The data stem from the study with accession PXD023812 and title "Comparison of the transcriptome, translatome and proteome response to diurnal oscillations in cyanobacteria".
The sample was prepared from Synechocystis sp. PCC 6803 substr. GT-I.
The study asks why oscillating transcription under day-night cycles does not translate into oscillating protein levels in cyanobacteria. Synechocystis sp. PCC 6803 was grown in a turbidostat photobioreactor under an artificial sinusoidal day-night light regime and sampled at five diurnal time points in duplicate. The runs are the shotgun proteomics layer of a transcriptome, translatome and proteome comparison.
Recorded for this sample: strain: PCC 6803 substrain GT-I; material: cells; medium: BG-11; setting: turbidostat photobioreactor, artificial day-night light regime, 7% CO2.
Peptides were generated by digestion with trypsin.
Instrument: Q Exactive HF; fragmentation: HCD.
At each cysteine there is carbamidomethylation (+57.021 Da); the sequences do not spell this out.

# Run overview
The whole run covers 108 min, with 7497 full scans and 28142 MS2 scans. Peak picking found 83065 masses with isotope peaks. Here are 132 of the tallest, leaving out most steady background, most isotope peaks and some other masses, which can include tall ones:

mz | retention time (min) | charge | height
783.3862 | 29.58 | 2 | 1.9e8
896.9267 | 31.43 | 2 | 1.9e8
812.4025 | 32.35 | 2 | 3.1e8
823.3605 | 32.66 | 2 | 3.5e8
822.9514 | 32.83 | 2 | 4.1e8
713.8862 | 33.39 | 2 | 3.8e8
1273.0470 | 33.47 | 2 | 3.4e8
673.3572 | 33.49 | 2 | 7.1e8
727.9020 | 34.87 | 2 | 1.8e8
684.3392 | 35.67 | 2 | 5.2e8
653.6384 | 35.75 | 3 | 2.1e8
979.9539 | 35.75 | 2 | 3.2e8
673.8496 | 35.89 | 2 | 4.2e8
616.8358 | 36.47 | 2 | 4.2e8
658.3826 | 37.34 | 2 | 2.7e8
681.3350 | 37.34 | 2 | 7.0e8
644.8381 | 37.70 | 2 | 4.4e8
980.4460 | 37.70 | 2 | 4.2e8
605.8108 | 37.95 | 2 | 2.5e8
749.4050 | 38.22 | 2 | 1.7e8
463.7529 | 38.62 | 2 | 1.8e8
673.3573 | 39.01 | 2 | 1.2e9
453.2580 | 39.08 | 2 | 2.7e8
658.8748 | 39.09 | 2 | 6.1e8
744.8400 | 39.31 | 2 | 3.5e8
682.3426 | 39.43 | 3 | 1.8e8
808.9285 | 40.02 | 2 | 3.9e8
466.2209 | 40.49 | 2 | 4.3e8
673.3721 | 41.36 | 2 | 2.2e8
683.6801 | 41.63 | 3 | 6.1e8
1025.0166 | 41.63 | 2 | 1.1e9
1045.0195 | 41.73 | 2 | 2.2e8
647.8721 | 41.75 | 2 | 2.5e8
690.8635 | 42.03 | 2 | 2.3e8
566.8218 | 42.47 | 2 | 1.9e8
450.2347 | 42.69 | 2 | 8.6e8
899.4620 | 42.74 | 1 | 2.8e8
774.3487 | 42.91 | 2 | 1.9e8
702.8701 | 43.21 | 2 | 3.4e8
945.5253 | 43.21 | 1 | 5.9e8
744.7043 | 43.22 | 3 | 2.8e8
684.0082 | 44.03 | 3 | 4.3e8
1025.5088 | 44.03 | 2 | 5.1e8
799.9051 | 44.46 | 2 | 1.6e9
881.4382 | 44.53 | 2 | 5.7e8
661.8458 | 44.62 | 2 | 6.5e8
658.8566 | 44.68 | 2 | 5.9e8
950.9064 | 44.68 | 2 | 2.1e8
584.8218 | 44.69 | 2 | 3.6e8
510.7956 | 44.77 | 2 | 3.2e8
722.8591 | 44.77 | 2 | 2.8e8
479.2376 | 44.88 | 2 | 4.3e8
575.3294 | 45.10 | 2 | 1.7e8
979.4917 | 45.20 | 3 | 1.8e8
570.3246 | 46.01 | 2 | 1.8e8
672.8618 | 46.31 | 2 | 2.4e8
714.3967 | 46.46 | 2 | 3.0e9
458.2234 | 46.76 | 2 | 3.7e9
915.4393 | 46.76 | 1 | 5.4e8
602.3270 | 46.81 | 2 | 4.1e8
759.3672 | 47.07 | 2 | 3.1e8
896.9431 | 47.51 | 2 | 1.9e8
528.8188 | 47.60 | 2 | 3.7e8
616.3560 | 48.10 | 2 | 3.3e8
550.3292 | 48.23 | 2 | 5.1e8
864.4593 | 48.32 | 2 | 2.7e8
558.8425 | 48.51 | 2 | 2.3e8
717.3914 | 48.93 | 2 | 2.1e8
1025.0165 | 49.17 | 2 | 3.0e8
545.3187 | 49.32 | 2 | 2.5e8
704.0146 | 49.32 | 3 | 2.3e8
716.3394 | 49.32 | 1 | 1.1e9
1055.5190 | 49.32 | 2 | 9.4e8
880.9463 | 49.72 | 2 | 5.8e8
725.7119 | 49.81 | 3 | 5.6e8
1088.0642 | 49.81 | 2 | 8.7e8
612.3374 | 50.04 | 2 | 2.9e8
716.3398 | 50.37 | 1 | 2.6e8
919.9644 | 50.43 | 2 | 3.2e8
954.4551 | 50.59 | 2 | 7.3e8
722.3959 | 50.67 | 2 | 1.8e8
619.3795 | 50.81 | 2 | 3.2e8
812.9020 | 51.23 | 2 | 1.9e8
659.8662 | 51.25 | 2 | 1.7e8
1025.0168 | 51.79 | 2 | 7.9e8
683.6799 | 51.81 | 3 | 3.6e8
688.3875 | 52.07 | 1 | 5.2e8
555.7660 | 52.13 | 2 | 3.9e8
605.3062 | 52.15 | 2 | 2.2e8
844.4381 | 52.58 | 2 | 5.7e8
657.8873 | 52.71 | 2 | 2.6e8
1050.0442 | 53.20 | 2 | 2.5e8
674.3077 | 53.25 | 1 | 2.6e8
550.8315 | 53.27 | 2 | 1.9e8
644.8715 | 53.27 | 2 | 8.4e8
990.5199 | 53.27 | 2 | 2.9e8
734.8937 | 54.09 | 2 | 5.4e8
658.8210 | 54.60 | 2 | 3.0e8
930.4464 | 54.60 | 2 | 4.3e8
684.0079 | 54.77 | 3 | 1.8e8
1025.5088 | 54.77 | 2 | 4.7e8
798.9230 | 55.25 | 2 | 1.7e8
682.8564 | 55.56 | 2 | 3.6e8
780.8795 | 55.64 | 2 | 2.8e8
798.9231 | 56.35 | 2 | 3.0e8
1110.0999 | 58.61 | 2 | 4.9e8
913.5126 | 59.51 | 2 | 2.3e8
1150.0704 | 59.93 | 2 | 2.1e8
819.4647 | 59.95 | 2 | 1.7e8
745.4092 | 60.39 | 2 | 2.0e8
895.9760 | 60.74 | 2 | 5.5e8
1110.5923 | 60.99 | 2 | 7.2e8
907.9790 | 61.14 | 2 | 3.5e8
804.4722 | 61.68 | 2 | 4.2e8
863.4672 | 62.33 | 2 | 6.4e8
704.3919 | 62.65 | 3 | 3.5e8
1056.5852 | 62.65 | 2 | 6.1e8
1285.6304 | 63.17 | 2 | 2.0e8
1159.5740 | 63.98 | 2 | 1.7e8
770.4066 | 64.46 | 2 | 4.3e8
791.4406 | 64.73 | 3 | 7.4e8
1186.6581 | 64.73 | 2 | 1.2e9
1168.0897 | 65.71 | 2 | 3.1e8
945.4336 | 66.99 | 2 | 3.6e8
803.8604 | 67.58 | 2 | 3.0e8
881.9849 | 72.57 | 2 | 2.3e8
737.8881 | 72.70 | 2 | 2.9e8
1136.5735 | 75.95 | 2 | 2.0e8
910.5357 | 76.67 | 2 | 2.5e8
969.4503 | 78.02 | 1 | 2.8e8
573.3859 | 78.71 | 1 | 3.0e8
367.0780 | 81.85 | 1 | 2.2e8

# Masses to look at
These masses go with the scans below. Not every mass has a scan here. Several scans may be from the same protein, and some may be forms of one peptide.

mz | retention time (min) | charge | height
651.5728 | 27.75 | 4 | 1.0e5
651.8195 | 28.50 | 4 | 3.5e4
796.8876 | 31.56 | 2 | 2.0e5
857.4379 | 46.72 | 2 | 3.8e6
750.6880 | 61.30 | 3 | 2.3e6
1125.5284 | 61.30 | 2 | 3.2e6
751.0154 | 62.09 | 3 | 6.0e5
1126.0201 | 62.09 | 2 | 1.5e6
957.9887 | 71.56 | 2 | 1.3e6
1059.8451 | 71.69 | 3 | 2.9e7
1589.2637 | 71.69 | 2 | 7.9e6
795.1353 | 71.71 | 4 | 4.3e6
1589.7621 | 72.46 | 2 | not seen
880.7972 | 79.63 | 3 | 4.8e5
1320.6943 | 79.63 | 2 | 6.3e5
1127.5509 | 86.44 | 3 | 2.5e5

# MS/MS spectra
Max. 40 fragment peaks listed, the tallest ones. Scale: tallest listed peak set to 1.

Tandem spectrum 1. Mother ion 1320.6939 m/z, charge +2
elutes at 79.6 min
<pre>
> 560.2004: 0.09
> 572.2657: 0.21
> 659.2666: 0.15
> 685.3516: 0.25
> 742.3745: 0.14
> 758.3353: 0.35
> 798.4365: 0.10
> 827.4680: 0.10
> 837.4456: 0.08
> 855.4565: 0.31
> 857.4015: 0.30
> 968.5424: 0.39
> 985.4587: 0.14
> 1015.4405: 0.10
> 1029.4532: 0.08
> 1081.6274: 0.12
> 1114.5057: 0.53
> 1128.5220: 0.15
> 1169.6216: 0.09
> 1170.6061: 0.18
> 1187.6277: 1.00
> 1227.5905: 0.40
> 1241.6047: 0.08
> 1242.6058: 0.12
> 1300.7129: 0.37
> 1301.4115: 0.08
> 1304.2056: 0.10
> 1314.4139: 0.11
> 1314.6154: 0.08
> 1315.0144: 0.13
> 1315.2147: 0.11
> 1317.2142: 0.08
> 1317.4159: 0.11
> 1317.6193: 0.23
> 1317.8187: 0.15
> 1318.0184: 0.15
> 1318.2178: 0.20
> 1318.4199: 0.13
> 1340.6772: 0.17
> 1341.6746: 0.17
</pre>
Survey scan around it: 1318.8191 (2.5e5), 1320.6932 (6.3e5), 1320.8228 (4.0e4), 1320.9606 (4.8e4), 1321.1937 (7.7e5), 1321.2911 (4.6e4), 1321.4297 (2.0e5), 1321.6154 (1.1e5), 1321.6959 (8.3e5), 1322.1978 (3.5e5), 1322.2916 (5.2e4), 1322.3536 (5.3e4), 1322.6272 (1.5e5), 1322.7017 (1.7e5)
Interpretation: VVWDEEVQELILPSTTGQLGILSN
Est. probability: 90%
Annotation:
m/z 560.2004: internal WDEE
m/z 572.2657: internal PSTTGQ
m/z 758.3353: b6
m/z 857.4015: b7
m/z 985.4587: b8
m/z 1114.5057: b9
m/z 1169.6216: y12-H2O
m/z 1170.6061: y12-NH3
m/z 1187.6277: y12
m/z 1227.5905: b10
m/z 1300.7129: y13
m/z 1340.6772: b11
m/z 1341.6746: b11 isotope

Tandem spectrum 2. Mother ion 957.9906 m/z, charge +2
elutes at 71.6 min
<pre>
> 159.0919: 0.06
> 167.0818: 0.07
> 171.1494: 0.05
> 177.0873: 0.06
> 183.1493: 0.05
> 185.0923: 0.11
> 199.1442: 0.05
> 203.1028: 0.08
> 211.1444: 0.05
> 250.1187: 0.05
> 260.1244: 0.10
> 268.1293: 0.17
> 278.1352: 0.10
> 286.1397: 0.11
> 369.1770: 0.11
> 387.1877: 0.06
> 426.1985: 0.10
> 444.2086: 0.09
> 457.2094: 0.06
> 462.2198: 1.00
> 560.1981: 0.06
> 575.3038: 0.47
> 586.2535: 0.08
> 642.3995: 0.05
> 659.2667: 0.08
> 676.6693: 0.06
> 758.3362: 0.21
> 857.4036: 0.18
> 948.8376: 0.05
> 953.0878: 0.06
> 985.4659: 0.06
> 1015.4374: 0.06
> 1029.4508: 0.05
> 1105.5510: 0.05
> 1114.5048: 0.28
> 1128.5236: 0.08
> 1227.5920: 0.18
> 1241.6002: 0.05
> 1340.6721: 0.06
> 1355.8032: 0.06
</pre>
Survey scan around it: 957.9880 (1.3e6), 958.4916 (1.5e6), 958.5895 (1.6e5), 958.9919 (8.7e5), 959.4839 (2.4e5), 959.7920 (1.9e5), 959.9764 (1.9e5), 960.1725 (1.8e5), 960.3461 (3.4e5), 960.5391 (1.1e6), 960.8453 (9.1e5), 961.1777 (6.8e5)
Against scan 1, this peptide measures about 725.41 Da lighter. Recurring here: that scan's b6, b7, b8, b9, b10 and b11. Shifted by that mass: that scan's y12 to 462.2198 (y5 here), y13 to 575.3038 (y6 here).
Interpretation: VVWDEEVQELILPSTTG
Est. probability: 99%
Annotation:
m/z 159.0919: immonium W
m/z 167.0818: internal PS-H2O
m/z 171.1494: a2
m/z 177.0873: y2
m/z 183.1493: internal LP-CO
m/z 185.0923: internal PS
m/z 199.1442: b2
m/z 203.1028: internal TT
m/z 211.1444: internal LP
m/z 260.1244: y3-H2O
m/z 268.1293: internal PST-H2O
m/z 278.1352: y3
m/z 286.1397: internal PST
m/z 387.1877: internal PSTT
m/z 444.2086: y5-H2O
m/z 462.2198: y5
m/z 560.1981: internal WDEE
m/z 575.3038: y6
m/z 758.3362: b6
m/z 857.4036: b7
m/z 985.4659: b8
m/z 1114.5048: b9
m/z 1227.5920: b10
m/z 1340.6721: b11

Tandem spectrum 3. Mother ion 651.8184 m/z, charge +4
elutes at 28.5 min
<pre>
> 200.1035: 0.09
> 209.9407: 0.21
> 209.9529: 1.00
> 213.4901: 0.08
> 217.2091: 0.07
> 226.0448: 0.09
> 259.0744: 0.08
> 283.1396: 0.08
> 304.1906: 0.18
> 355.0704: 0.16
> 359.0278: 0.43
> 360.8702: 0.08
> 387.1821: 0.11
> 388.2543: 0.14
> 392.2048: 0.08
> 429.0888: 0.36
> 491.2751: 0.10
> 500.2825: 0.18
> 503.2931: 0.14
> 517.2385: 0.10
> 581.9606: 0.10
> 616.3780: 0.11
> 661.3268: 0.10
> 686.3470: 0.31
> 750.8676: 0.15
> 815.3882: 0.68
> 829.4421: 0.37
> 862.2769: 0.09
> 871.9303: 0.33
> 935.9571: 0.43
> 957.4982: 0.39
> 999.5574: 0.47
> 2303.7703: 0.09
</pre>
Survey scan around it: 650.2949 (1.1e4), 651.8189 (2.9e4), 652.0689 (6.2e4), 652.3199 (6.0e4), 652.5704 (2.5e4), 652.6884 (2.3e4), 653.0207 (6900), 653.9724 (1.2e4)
Interpretation: QAYTAAQGALEEAN[Deamidated]RGEDKPN[Deamidated]QLK
Est. probability: 80%
Annotation:
m/z 200.1035: b2
m/z 388.2543: y3
m/z 517.2385: b5-H2O
m/z 686.3470: y12++
m/z 750.8676: y13++
m/z 815.3882: y14++
m/z 871.9303: y15++
m/z 935.9571: y17++

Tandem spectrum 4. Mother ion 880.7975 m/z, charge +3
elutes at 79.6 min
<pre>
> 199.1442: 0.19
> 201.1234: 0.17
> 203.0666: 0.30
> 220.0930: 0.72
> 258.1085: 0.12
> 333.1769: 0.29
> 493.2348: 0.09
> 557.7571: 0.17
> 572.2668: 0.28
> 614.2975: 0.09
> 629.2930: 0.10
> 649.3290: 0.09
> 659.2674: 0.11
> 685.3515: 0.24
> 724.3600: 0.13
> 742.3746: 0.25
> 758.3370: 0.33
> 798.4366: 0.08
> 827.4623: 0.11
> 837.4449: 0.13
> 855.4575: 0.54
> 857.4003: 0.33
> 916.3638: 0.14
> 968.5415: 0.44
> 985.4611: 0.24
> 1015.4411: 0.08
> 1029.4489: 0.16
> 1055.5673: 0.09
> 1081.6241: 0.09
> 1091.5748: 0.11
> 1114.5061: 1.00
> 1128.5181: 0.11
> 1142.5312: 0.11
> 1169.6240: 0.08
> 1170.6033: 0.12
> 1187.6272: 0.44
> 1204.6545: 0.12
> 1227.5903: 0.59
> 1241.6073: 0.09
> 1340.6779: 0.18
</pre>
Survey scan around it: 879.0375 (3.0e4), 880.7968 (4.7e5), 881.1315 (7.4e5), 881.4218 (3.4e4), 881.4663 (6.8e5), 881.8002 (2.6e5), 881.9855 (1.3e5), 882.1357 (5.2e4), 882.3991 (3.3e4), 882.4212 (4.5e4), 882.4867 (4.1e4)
Same neutral mass as scan 1, at another charge and at about the same time. The peaks in common include that scan's b6, b7, b8, b9, b10, b11 and y12.
Interpretation: VVWDEEVQELILPSTTGQLGILSN
Est. probability: 90%
Annotation:
m/z 199.1442: b2
m/z 201.1234: internal LS
m/z 203.0666: y2-NH3
m/z 220.0930: y2
m/z 258.1085: internal QE
m/z 333.1769: y3
m/z 572.2668: internal PSTTGQ
m/z 629.2930: b5
m/z 758.3370: b6
m/z 857.4003: b7
m/z 985.4611: b8
m/z 1114.5061: b9
m/z 1169.6240: y12-H2O
m/z 1170.6033: y12-NH3
m/z 1187.6272: y12
m/z 1227.5903: b10
m/z 1340.6779: b11

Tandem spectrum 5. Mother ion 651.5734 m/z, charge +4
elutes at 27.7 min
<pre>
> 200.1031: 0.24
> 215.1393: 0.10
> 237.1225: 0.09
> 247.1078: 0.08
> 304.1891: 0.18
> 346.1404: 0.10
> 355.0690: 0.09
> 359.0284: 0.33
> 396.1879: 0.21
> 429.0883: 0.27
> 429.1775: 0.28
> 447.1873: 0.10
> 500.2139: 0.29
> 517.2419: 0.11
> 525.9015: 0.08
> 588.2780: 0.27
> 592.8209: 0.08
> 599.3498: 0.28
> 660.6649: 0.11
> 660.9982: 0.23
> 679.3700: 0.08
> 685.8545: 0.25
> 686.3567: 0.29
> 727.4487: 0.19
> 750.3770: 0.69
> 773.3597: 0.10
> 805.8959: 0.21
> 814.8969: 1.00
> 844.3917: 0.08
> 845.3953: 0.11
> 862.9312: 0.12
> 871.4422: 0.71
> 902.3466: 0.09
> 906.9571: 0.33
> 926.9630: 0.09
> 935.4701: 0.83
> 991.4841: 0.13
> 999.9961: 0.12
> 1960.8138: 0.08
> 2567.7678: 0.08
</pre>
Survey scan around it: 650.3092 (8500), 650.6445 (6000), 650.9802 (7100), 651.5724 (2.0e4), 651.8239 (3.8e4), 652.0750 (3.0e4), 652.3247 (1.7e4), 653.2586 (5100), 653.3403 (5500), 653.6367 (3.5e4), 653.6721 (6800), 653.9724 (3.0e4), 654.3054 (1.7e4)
Interpretation: QAYTAAQGALEEAN[Deamidated]RGEDKPNQLK
Est. probability: 90%
Annotation:
m/z 200.1031: b2
m/z 346.1404: b3-NH3
m/z 447.1873: b4-NH3
m/z 517.2419: b5-H2O
m/z 588.2780: b6-H2O
m/z 592.8209: y10++
m/z 599.3498: y5
m/z 685.8545: y12++
m/z 686.3567: y12++ isotope
m/z 727.4487: y6
m/z 750.3770: y13++
m/z 773.3597: b8-H2O
m/z 805.8959: y14-H2O++
m/z 814.8969: y14++
m/z 844.3917: b9-H2O
m/z 862.9312: y15-NH3++
m/z 871.4422: y15++
m/z 906.9571: y16++
m/z 926.9630: y17-NH3++
m/z 935.4701: y17++

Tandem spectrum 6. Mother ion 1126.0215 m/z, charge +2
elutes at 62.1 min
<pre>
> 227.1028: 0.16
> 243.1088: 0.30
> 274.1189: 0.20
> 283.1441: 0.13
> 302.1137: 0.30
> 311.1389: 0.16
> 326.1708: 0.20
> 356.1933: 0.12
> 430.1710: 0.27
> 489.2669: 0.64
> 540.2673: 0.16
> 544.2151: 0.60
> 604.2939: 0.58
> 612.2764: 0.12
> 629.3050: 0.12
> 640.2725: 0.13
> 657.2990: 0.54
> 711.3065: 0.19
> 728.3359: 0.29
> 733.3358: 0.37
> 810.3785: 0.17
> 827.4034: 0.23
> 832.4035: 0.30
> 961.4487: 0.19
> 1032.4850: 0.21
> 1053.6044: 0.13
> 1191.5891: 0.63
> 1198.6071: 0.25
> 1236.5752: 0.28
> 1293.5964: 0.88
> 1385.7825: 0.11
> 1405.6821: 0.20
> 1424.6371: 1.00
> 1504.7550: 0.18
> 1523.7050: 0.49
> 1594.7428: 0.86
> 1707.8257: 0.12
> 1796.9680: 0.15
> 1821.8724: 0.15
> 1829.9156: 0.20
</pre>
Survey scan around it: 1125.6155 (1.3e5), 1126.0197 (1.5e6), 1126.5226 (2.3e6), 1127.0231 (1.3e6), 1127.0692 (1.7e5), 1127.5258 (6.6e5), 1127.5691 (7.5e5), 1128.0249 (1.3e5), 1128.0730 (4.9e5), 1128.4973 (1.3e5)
Interpretation: DWQNIAVMGGFAEVEN[Deamidated]NEVK
Est. probability: 95%
Annotation:
m/z 243.1088: internal QN
m/z 274.1189: a2
m/z 302.1137: b2
m/z 356.1933: internal QNI
m/z 430.1710: b3
m/z 489.2669: y4
m/z 544.2151: b4
m/z 604.2939: y5
m/z 629.3050: a5
m/z 640.2725: b5-NH3
m/z 657.2990: b5
m/z 711.3065: b6-NH3
m/z 728.3359: b6
m/z 733.3358: y6
m/z 810.3785: b7-NH3
m/z 827.4034: b7
m/z 832.4035: y7
m/z 961.4487: y8
m/z 1032.4850: y9
m/z 1236.5752: y11
m/z 1293.5964: y12
m/z 1424.6371: y13
m/z 1523.7050: y14
m/z 1594.7428: y15
m/z 1707.8257: y16
m/z 1821.8724: y17

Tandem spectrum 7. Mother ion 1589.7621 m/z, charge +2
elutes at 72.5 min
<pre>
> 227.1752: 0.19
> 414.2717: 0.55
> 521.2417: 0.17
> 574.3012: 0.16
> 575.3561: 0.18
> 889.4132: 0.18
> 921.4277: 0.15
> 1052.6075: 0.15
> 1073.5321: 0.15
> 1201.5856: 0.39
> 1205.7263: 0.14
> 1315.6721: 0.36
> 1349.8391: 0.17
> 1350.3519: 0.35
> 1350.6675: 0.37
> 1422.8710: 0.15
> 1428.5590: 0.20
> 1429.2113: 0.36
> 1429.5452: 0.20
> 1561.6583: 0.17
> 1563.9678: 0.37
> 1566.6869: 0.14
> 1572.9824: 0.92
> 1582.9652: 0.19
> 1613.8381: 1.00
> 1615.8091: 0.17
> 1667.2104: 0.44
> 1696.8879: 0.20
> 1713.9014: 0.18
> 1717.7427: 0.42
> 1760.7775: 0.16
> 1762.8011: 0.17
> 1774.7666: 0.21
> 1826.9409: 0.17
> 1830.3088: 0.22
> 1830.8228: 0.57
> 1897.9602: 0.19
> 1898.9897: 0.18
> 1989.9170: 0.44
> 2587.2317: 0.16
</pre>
Interpretation: FTSGQATIDCEAANVGQLIEALEAN[Deamidated]CPGIK
Est. probability: 85%
Annotation:
m/z 414.2717: y4
m/z 521.2417: b5
m/z 574.3012: y5
m/z 889.4132: y8
m/z 921.4277: b9
m/z 1073.5321: y10
m/z 1315.6721: y12
m/z 1613.8381: y15
m/z 1826.9409: y17
m/z 1897.9602: y18
m/z 2587.2317: y24

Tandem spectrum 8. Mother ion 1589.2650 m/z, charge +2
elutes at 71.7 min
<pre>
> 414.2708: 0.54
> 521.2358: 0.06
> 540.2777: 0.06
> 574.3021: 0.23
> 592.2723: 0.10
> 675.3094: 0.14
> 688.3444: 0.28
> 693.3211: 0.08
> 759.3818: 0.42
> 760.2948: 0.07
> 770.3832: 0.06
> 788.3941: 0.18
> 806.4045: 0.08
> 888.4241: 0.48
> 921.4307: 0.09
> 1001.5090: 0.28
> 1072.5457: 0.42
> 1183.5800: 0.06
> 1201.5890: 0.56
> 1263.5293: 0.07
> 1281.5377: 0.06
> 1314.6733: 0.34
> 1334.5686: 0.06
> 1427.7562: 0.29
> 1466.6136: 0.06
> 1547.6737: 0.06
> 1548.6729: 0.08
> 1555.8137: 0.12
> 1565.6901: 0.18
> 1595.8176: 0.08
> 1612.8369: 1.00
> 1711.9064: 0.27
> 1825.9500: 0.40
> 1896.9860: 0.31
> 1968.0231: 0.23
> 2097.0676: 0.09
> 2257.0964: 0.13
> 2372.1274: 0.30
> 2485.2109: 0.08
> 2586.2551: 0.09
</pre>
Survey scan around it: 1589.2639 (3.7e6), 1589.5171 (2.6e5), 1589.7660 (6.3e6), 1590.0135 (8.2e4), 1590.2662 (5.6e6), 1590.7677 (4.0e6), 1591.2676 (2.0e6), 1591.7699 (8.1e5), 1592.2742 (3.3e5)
Relative to scan 7, this peptide measures about 0.99 Da lighter. Shared peaks include scan 7's b5, b9, y4 and y5. Shifted by that mass: scan 7's y8 to 888.4241, y10 to 1072.5457, y12 to 1314.6733, y15 to 1612.8369, y17 to 1825.9500.
Interpretation: FTSGQATIDCEAANVGQLIEALEANCPGIK
Est. probability: 99%
Annotation:
m/z 414.2708: y4
m/z 521.2358: b5
m/z 574.3021: y5
m/z 592.2723: b6
m/z 675.3094: b7-H2O
m/z 688.3444: y6
m/z 693.3211: b7
m/z 759.3818: y7
m/z 788.3941: b8-H2O
m/z 806.4045: b8
m/z 888.4241: y8
m/z 921.4307: b9
m/z 1001.5090: y9
m/z 1072.5457: y10
m/z 1183.5800: y11-H2O
m/z 1201.5890: y11
m/z 1263.5293: b12-H2O
m/z 1281.5377: b12
m/z 1314.6733: y12
m/z 1334.5686: b13-H2O
m/z 1427.7562: y13
m/z 1466.6136: b14
m/z 1547.6737: b15-H2O
m/z 1548.6729: b15-NH3
m/z 1555.8137: y14
m/z 1565.6901: b15
m/z 1595.8176: y15-NH3
m/z 1612.8369: y15
m/z 1711.9064: y16
m/z 1825.9500: y17
m/z 1896.9860: y18
m/z 1968.0231: y19
m/z 2097.0676: y20
m/z 2257.0964: y21
m/z 2372.1274: y22
m/z 2485.2109: y23
m/z 2586.2551: y24

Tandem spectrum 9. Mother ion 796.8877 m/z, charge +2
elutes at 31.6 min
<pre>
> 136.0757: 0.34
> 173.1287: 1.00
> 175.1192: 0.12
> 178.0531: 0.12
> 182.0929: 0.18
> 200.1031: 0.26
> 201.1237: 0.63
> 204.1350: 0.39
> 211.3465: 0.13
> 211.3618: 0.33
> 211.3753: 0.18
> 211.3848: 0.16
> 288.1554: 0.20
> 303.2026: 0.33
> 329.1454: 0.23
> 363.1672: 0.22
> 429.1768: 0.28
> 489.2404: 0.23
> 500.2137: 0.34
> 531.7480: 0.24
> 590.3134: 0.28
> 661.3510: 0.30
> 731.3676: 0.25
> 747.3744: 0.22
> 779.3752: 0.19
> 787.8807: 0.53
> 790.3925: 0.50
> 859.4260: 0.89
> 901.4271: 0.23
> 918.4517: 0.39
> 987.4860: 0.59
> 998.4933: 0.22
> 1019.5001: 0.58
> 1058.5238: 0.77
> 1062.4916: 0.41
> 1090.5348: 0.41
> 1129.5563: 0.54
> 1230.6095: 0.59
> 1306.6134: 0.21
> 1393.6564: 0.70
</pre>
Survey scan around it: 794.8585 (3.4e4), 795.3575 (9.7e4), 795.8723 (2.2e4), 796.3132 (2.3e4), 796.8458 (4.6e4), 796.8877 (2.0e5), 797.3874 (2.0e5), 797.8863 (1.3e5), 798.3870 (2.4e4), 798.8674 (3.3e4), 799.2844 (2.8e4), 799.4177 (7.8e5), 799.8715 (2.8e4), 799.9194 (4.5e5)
Interpretation: QAYTAAQGALEEANR
Est. probability: 99%
Annotation:
m/z 136.0757: immonium Y
m/z 175.1192: y1
m/z 182.0929: b2-H2O
m/z 200.1031: b2
m/z 363.1672: b3
m/z 489.2404: y4
m/z 731.3676: y6
m/z 787.8807: prec-H2O++
m/z 859.4260: y8
m/z 987.4860: y9
m/z 1058.5238: y10
m/z 1129.5563: y11
m/z 1230.6095: y12

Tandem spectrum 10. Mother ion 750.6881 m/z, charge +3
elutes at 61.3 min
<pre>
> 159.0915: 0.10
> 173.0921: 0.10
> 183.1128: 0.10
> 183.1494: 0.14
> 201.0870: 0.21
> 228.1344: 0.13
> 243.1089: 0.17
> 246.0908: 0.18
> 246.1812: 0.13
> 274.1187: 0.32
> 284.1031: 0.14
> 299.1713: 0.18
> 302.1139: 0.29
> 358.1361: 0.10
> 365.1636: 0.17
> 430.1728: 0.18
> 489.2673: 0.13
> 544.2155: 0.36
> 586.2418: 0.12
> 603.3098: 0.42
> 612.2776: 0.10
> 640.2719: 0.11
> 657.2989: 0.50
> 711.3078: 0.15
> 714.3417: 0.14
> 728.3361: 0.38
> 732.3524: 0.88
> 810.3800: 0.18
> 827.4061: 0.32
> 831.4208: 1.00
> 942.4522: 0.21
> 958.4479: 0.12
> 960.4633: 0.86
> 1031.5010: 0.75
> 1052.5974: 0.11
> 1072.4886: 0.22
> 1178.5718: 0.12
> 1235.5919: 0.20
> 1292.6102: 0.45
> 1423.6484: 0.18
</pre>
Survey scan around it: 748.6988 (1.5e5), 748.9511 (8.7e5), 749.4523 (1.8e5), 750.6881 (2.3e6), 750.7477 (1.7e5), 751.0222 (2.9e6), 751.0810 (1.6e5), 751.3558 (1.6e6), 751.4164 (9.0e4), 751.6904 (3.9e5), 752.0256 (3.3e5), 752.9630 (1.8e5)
Compared with scan 6, the neutral mass is about 0.99 Da lighter. Shared peaks include scan 6's b2, b3, b4, b5, b6, b7 and y4. Moved by the same mass: that scan's y5 to 603.3098, y6 to 732.3524, y7 to 831.4208, y8 to 960.4633, y9 to 1031.5010.
Interpretation: DWQNIAVMGGFAEVENNEVK
Est. probability: 99%
Annotation:
m/z 159.0915: immonium W
m/z 173.0921: internal AE-CO
m/z 201.0870: internal AE
m/z 228.1344: internal NI
m/z 243.1089: internal QN
m/z 246.0908: internal MGG
m/z 246.1812: y2
m/z 274.1187: a2
m/z 284.1031: b2-H2O
m/z 299.1713: internal NIA
m/z 302.1139: b2
m/z 358.1361: internal ENN
m/z 430.1728: b3
m/z 489.2673: y4
m/z 544.2155: b4
m/z 603.3098: y5
m/z 640.2719: b5-NH3
m/z 657.2989: b5
m/z 711.3078: b6-NH3
m/z 714.3417: y6-H2O
m/z 728.3361: b6
m/z 732.3524: y6
m/z 810.3800: b7-NH3
m/z 827.4061: b7
m/z 831.4208: y7
m/z 942.4522: y8-H2O
m/z 958.4479: b8
m/z 960.4633: y8
m/z 1031.5010: y9
m/z 1072.4886: b10
m/z 1178.5718: y10
m/z 1235.5919: y11
m/z 1292.6102: y12
m/z 1423.6484: y13

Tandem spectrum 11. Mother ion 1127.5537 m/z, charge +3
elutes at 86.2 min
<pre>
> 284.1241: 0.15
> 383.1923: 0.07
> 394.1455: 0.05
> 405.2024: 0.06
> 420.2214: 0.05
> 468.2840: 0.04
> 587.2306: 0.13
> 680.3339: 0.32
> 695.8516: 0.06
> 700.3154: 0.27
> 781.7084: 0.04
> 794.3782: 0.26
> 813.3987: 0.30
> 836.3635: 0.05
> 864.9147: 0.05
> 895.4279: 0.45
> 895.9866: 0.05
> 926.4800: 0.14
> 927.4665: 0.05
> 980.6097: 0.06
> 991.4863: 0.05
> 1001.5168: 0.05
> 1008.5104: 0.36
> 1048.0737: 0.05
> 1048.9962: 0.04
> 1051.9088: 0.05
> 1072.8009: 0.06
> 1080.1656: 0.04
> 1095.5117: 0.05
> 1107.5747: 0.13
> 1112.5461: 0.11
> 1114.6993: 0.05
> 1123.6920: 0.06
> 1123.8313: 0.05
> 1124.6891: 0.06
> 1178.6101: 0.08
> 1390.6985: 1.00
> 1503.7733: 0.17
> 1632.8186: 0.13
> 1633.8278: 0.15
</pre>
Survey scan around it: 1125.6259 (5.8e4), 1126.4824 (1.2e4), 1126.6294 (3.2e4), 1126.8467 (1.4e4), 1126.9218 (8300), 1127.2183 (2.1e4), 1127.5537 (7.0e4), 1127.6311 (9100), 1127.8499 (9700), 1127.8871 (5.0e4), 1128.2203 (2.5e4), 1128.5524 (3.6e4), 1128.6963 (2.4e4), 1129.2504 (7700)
Interpretation: N[Deamidated]GEEGVLILSEFAGCAVELPDAVLTNPYASSR via the M+1 peak
Est. probability: 90%
Annotation:
m/z 284.1241: internal PDA
m/z 383.1923: internal PDAV
m/z 420.2214: y4
m/z 587.2306: b6
m/z 680.3339: y6
m/z 695.8516: y13++
m/z 700.3154: b7
m/z 794.3782: y7
m/z 813.3987: b8
m/z 895.4279: y8
m/z 926.4800: b9
m/z 991.4863: y9-NH3
m/z 1008.5104: y9
m/z 1107.5747: y10
m/z 1178.6101: y11
m/z 1390.6985: y13
m/z 1503.7733: y14
m/z 1632.8186: y15
m/z 1633.8278: y15 isotope

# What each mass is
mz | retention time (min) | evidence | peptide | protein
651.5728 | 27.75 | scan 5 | QAYTAAQGALEEAN[Deamidated]RGEDKPNQLK | atpC
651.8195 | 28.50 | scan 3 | QAYTAAQGALEEAN[Deamidated]RGEDKPN[Deamidated]QLK (uncertain) | atpC, if the peptide is right
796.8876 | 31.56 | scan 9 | QAYTAAQGALEEANR | atpC
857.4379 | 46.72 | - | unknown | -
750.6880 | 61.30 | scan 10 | DWQNIAVMGGFAEVENNEVK | atpC
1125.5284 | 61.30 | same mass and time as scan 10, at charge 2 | DWQNIAVMGGFAEVENNEVK | atpC
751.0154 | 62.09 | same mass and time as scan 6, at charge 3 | DWQNIAVMGGFAEVEN[Deamidated]NEVK | atpC
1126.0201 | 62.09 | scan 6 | DWQNIAVMGGFAEVEN[Deamidated]NEVK | atpC
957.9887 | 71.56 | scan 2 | VVWDEEVQELILPSTTG | atpC
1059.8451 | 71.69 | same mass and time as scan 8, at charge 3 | FTSGQATIDCEAANVGQLIEALEANCPGIK | slr0821
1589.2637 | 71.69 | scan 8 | FTSGQATIDCEAANVGQLIEALEANCPGIK | slr0821
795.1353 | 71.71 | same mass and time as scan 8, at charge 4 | FTSGQATIDCEAANVGQLIEALEANCPGIK | slr0821
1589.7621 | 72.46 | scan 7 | FTSGQATIDCEAANVGQLIEALEAN[Deamidated]CPGIK | slr0821
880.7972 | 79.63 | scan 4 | VVWDEEVQELILPSTTGQLGILSN | atpC
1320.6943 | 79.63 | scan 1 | VVWDEEVQELILPSTTGQLGILSN | atpC
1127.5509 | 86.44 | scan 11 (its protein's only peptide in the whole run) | N[Deamidated]GEEGVLILSEFAGCAVELPDAVLTNPYASSR via the M+1 peak | ggpS (rests on one peptide)

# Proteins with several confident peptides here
- Scans 1, 2, 4, 5, 6, 9 and 10: 5 peptides of ATP synthase epsilon chain (atpC, P26533). These scans cover residues 13-36, 56-75 and 94-117 of its 136 residues. Scan 3 may belong here too.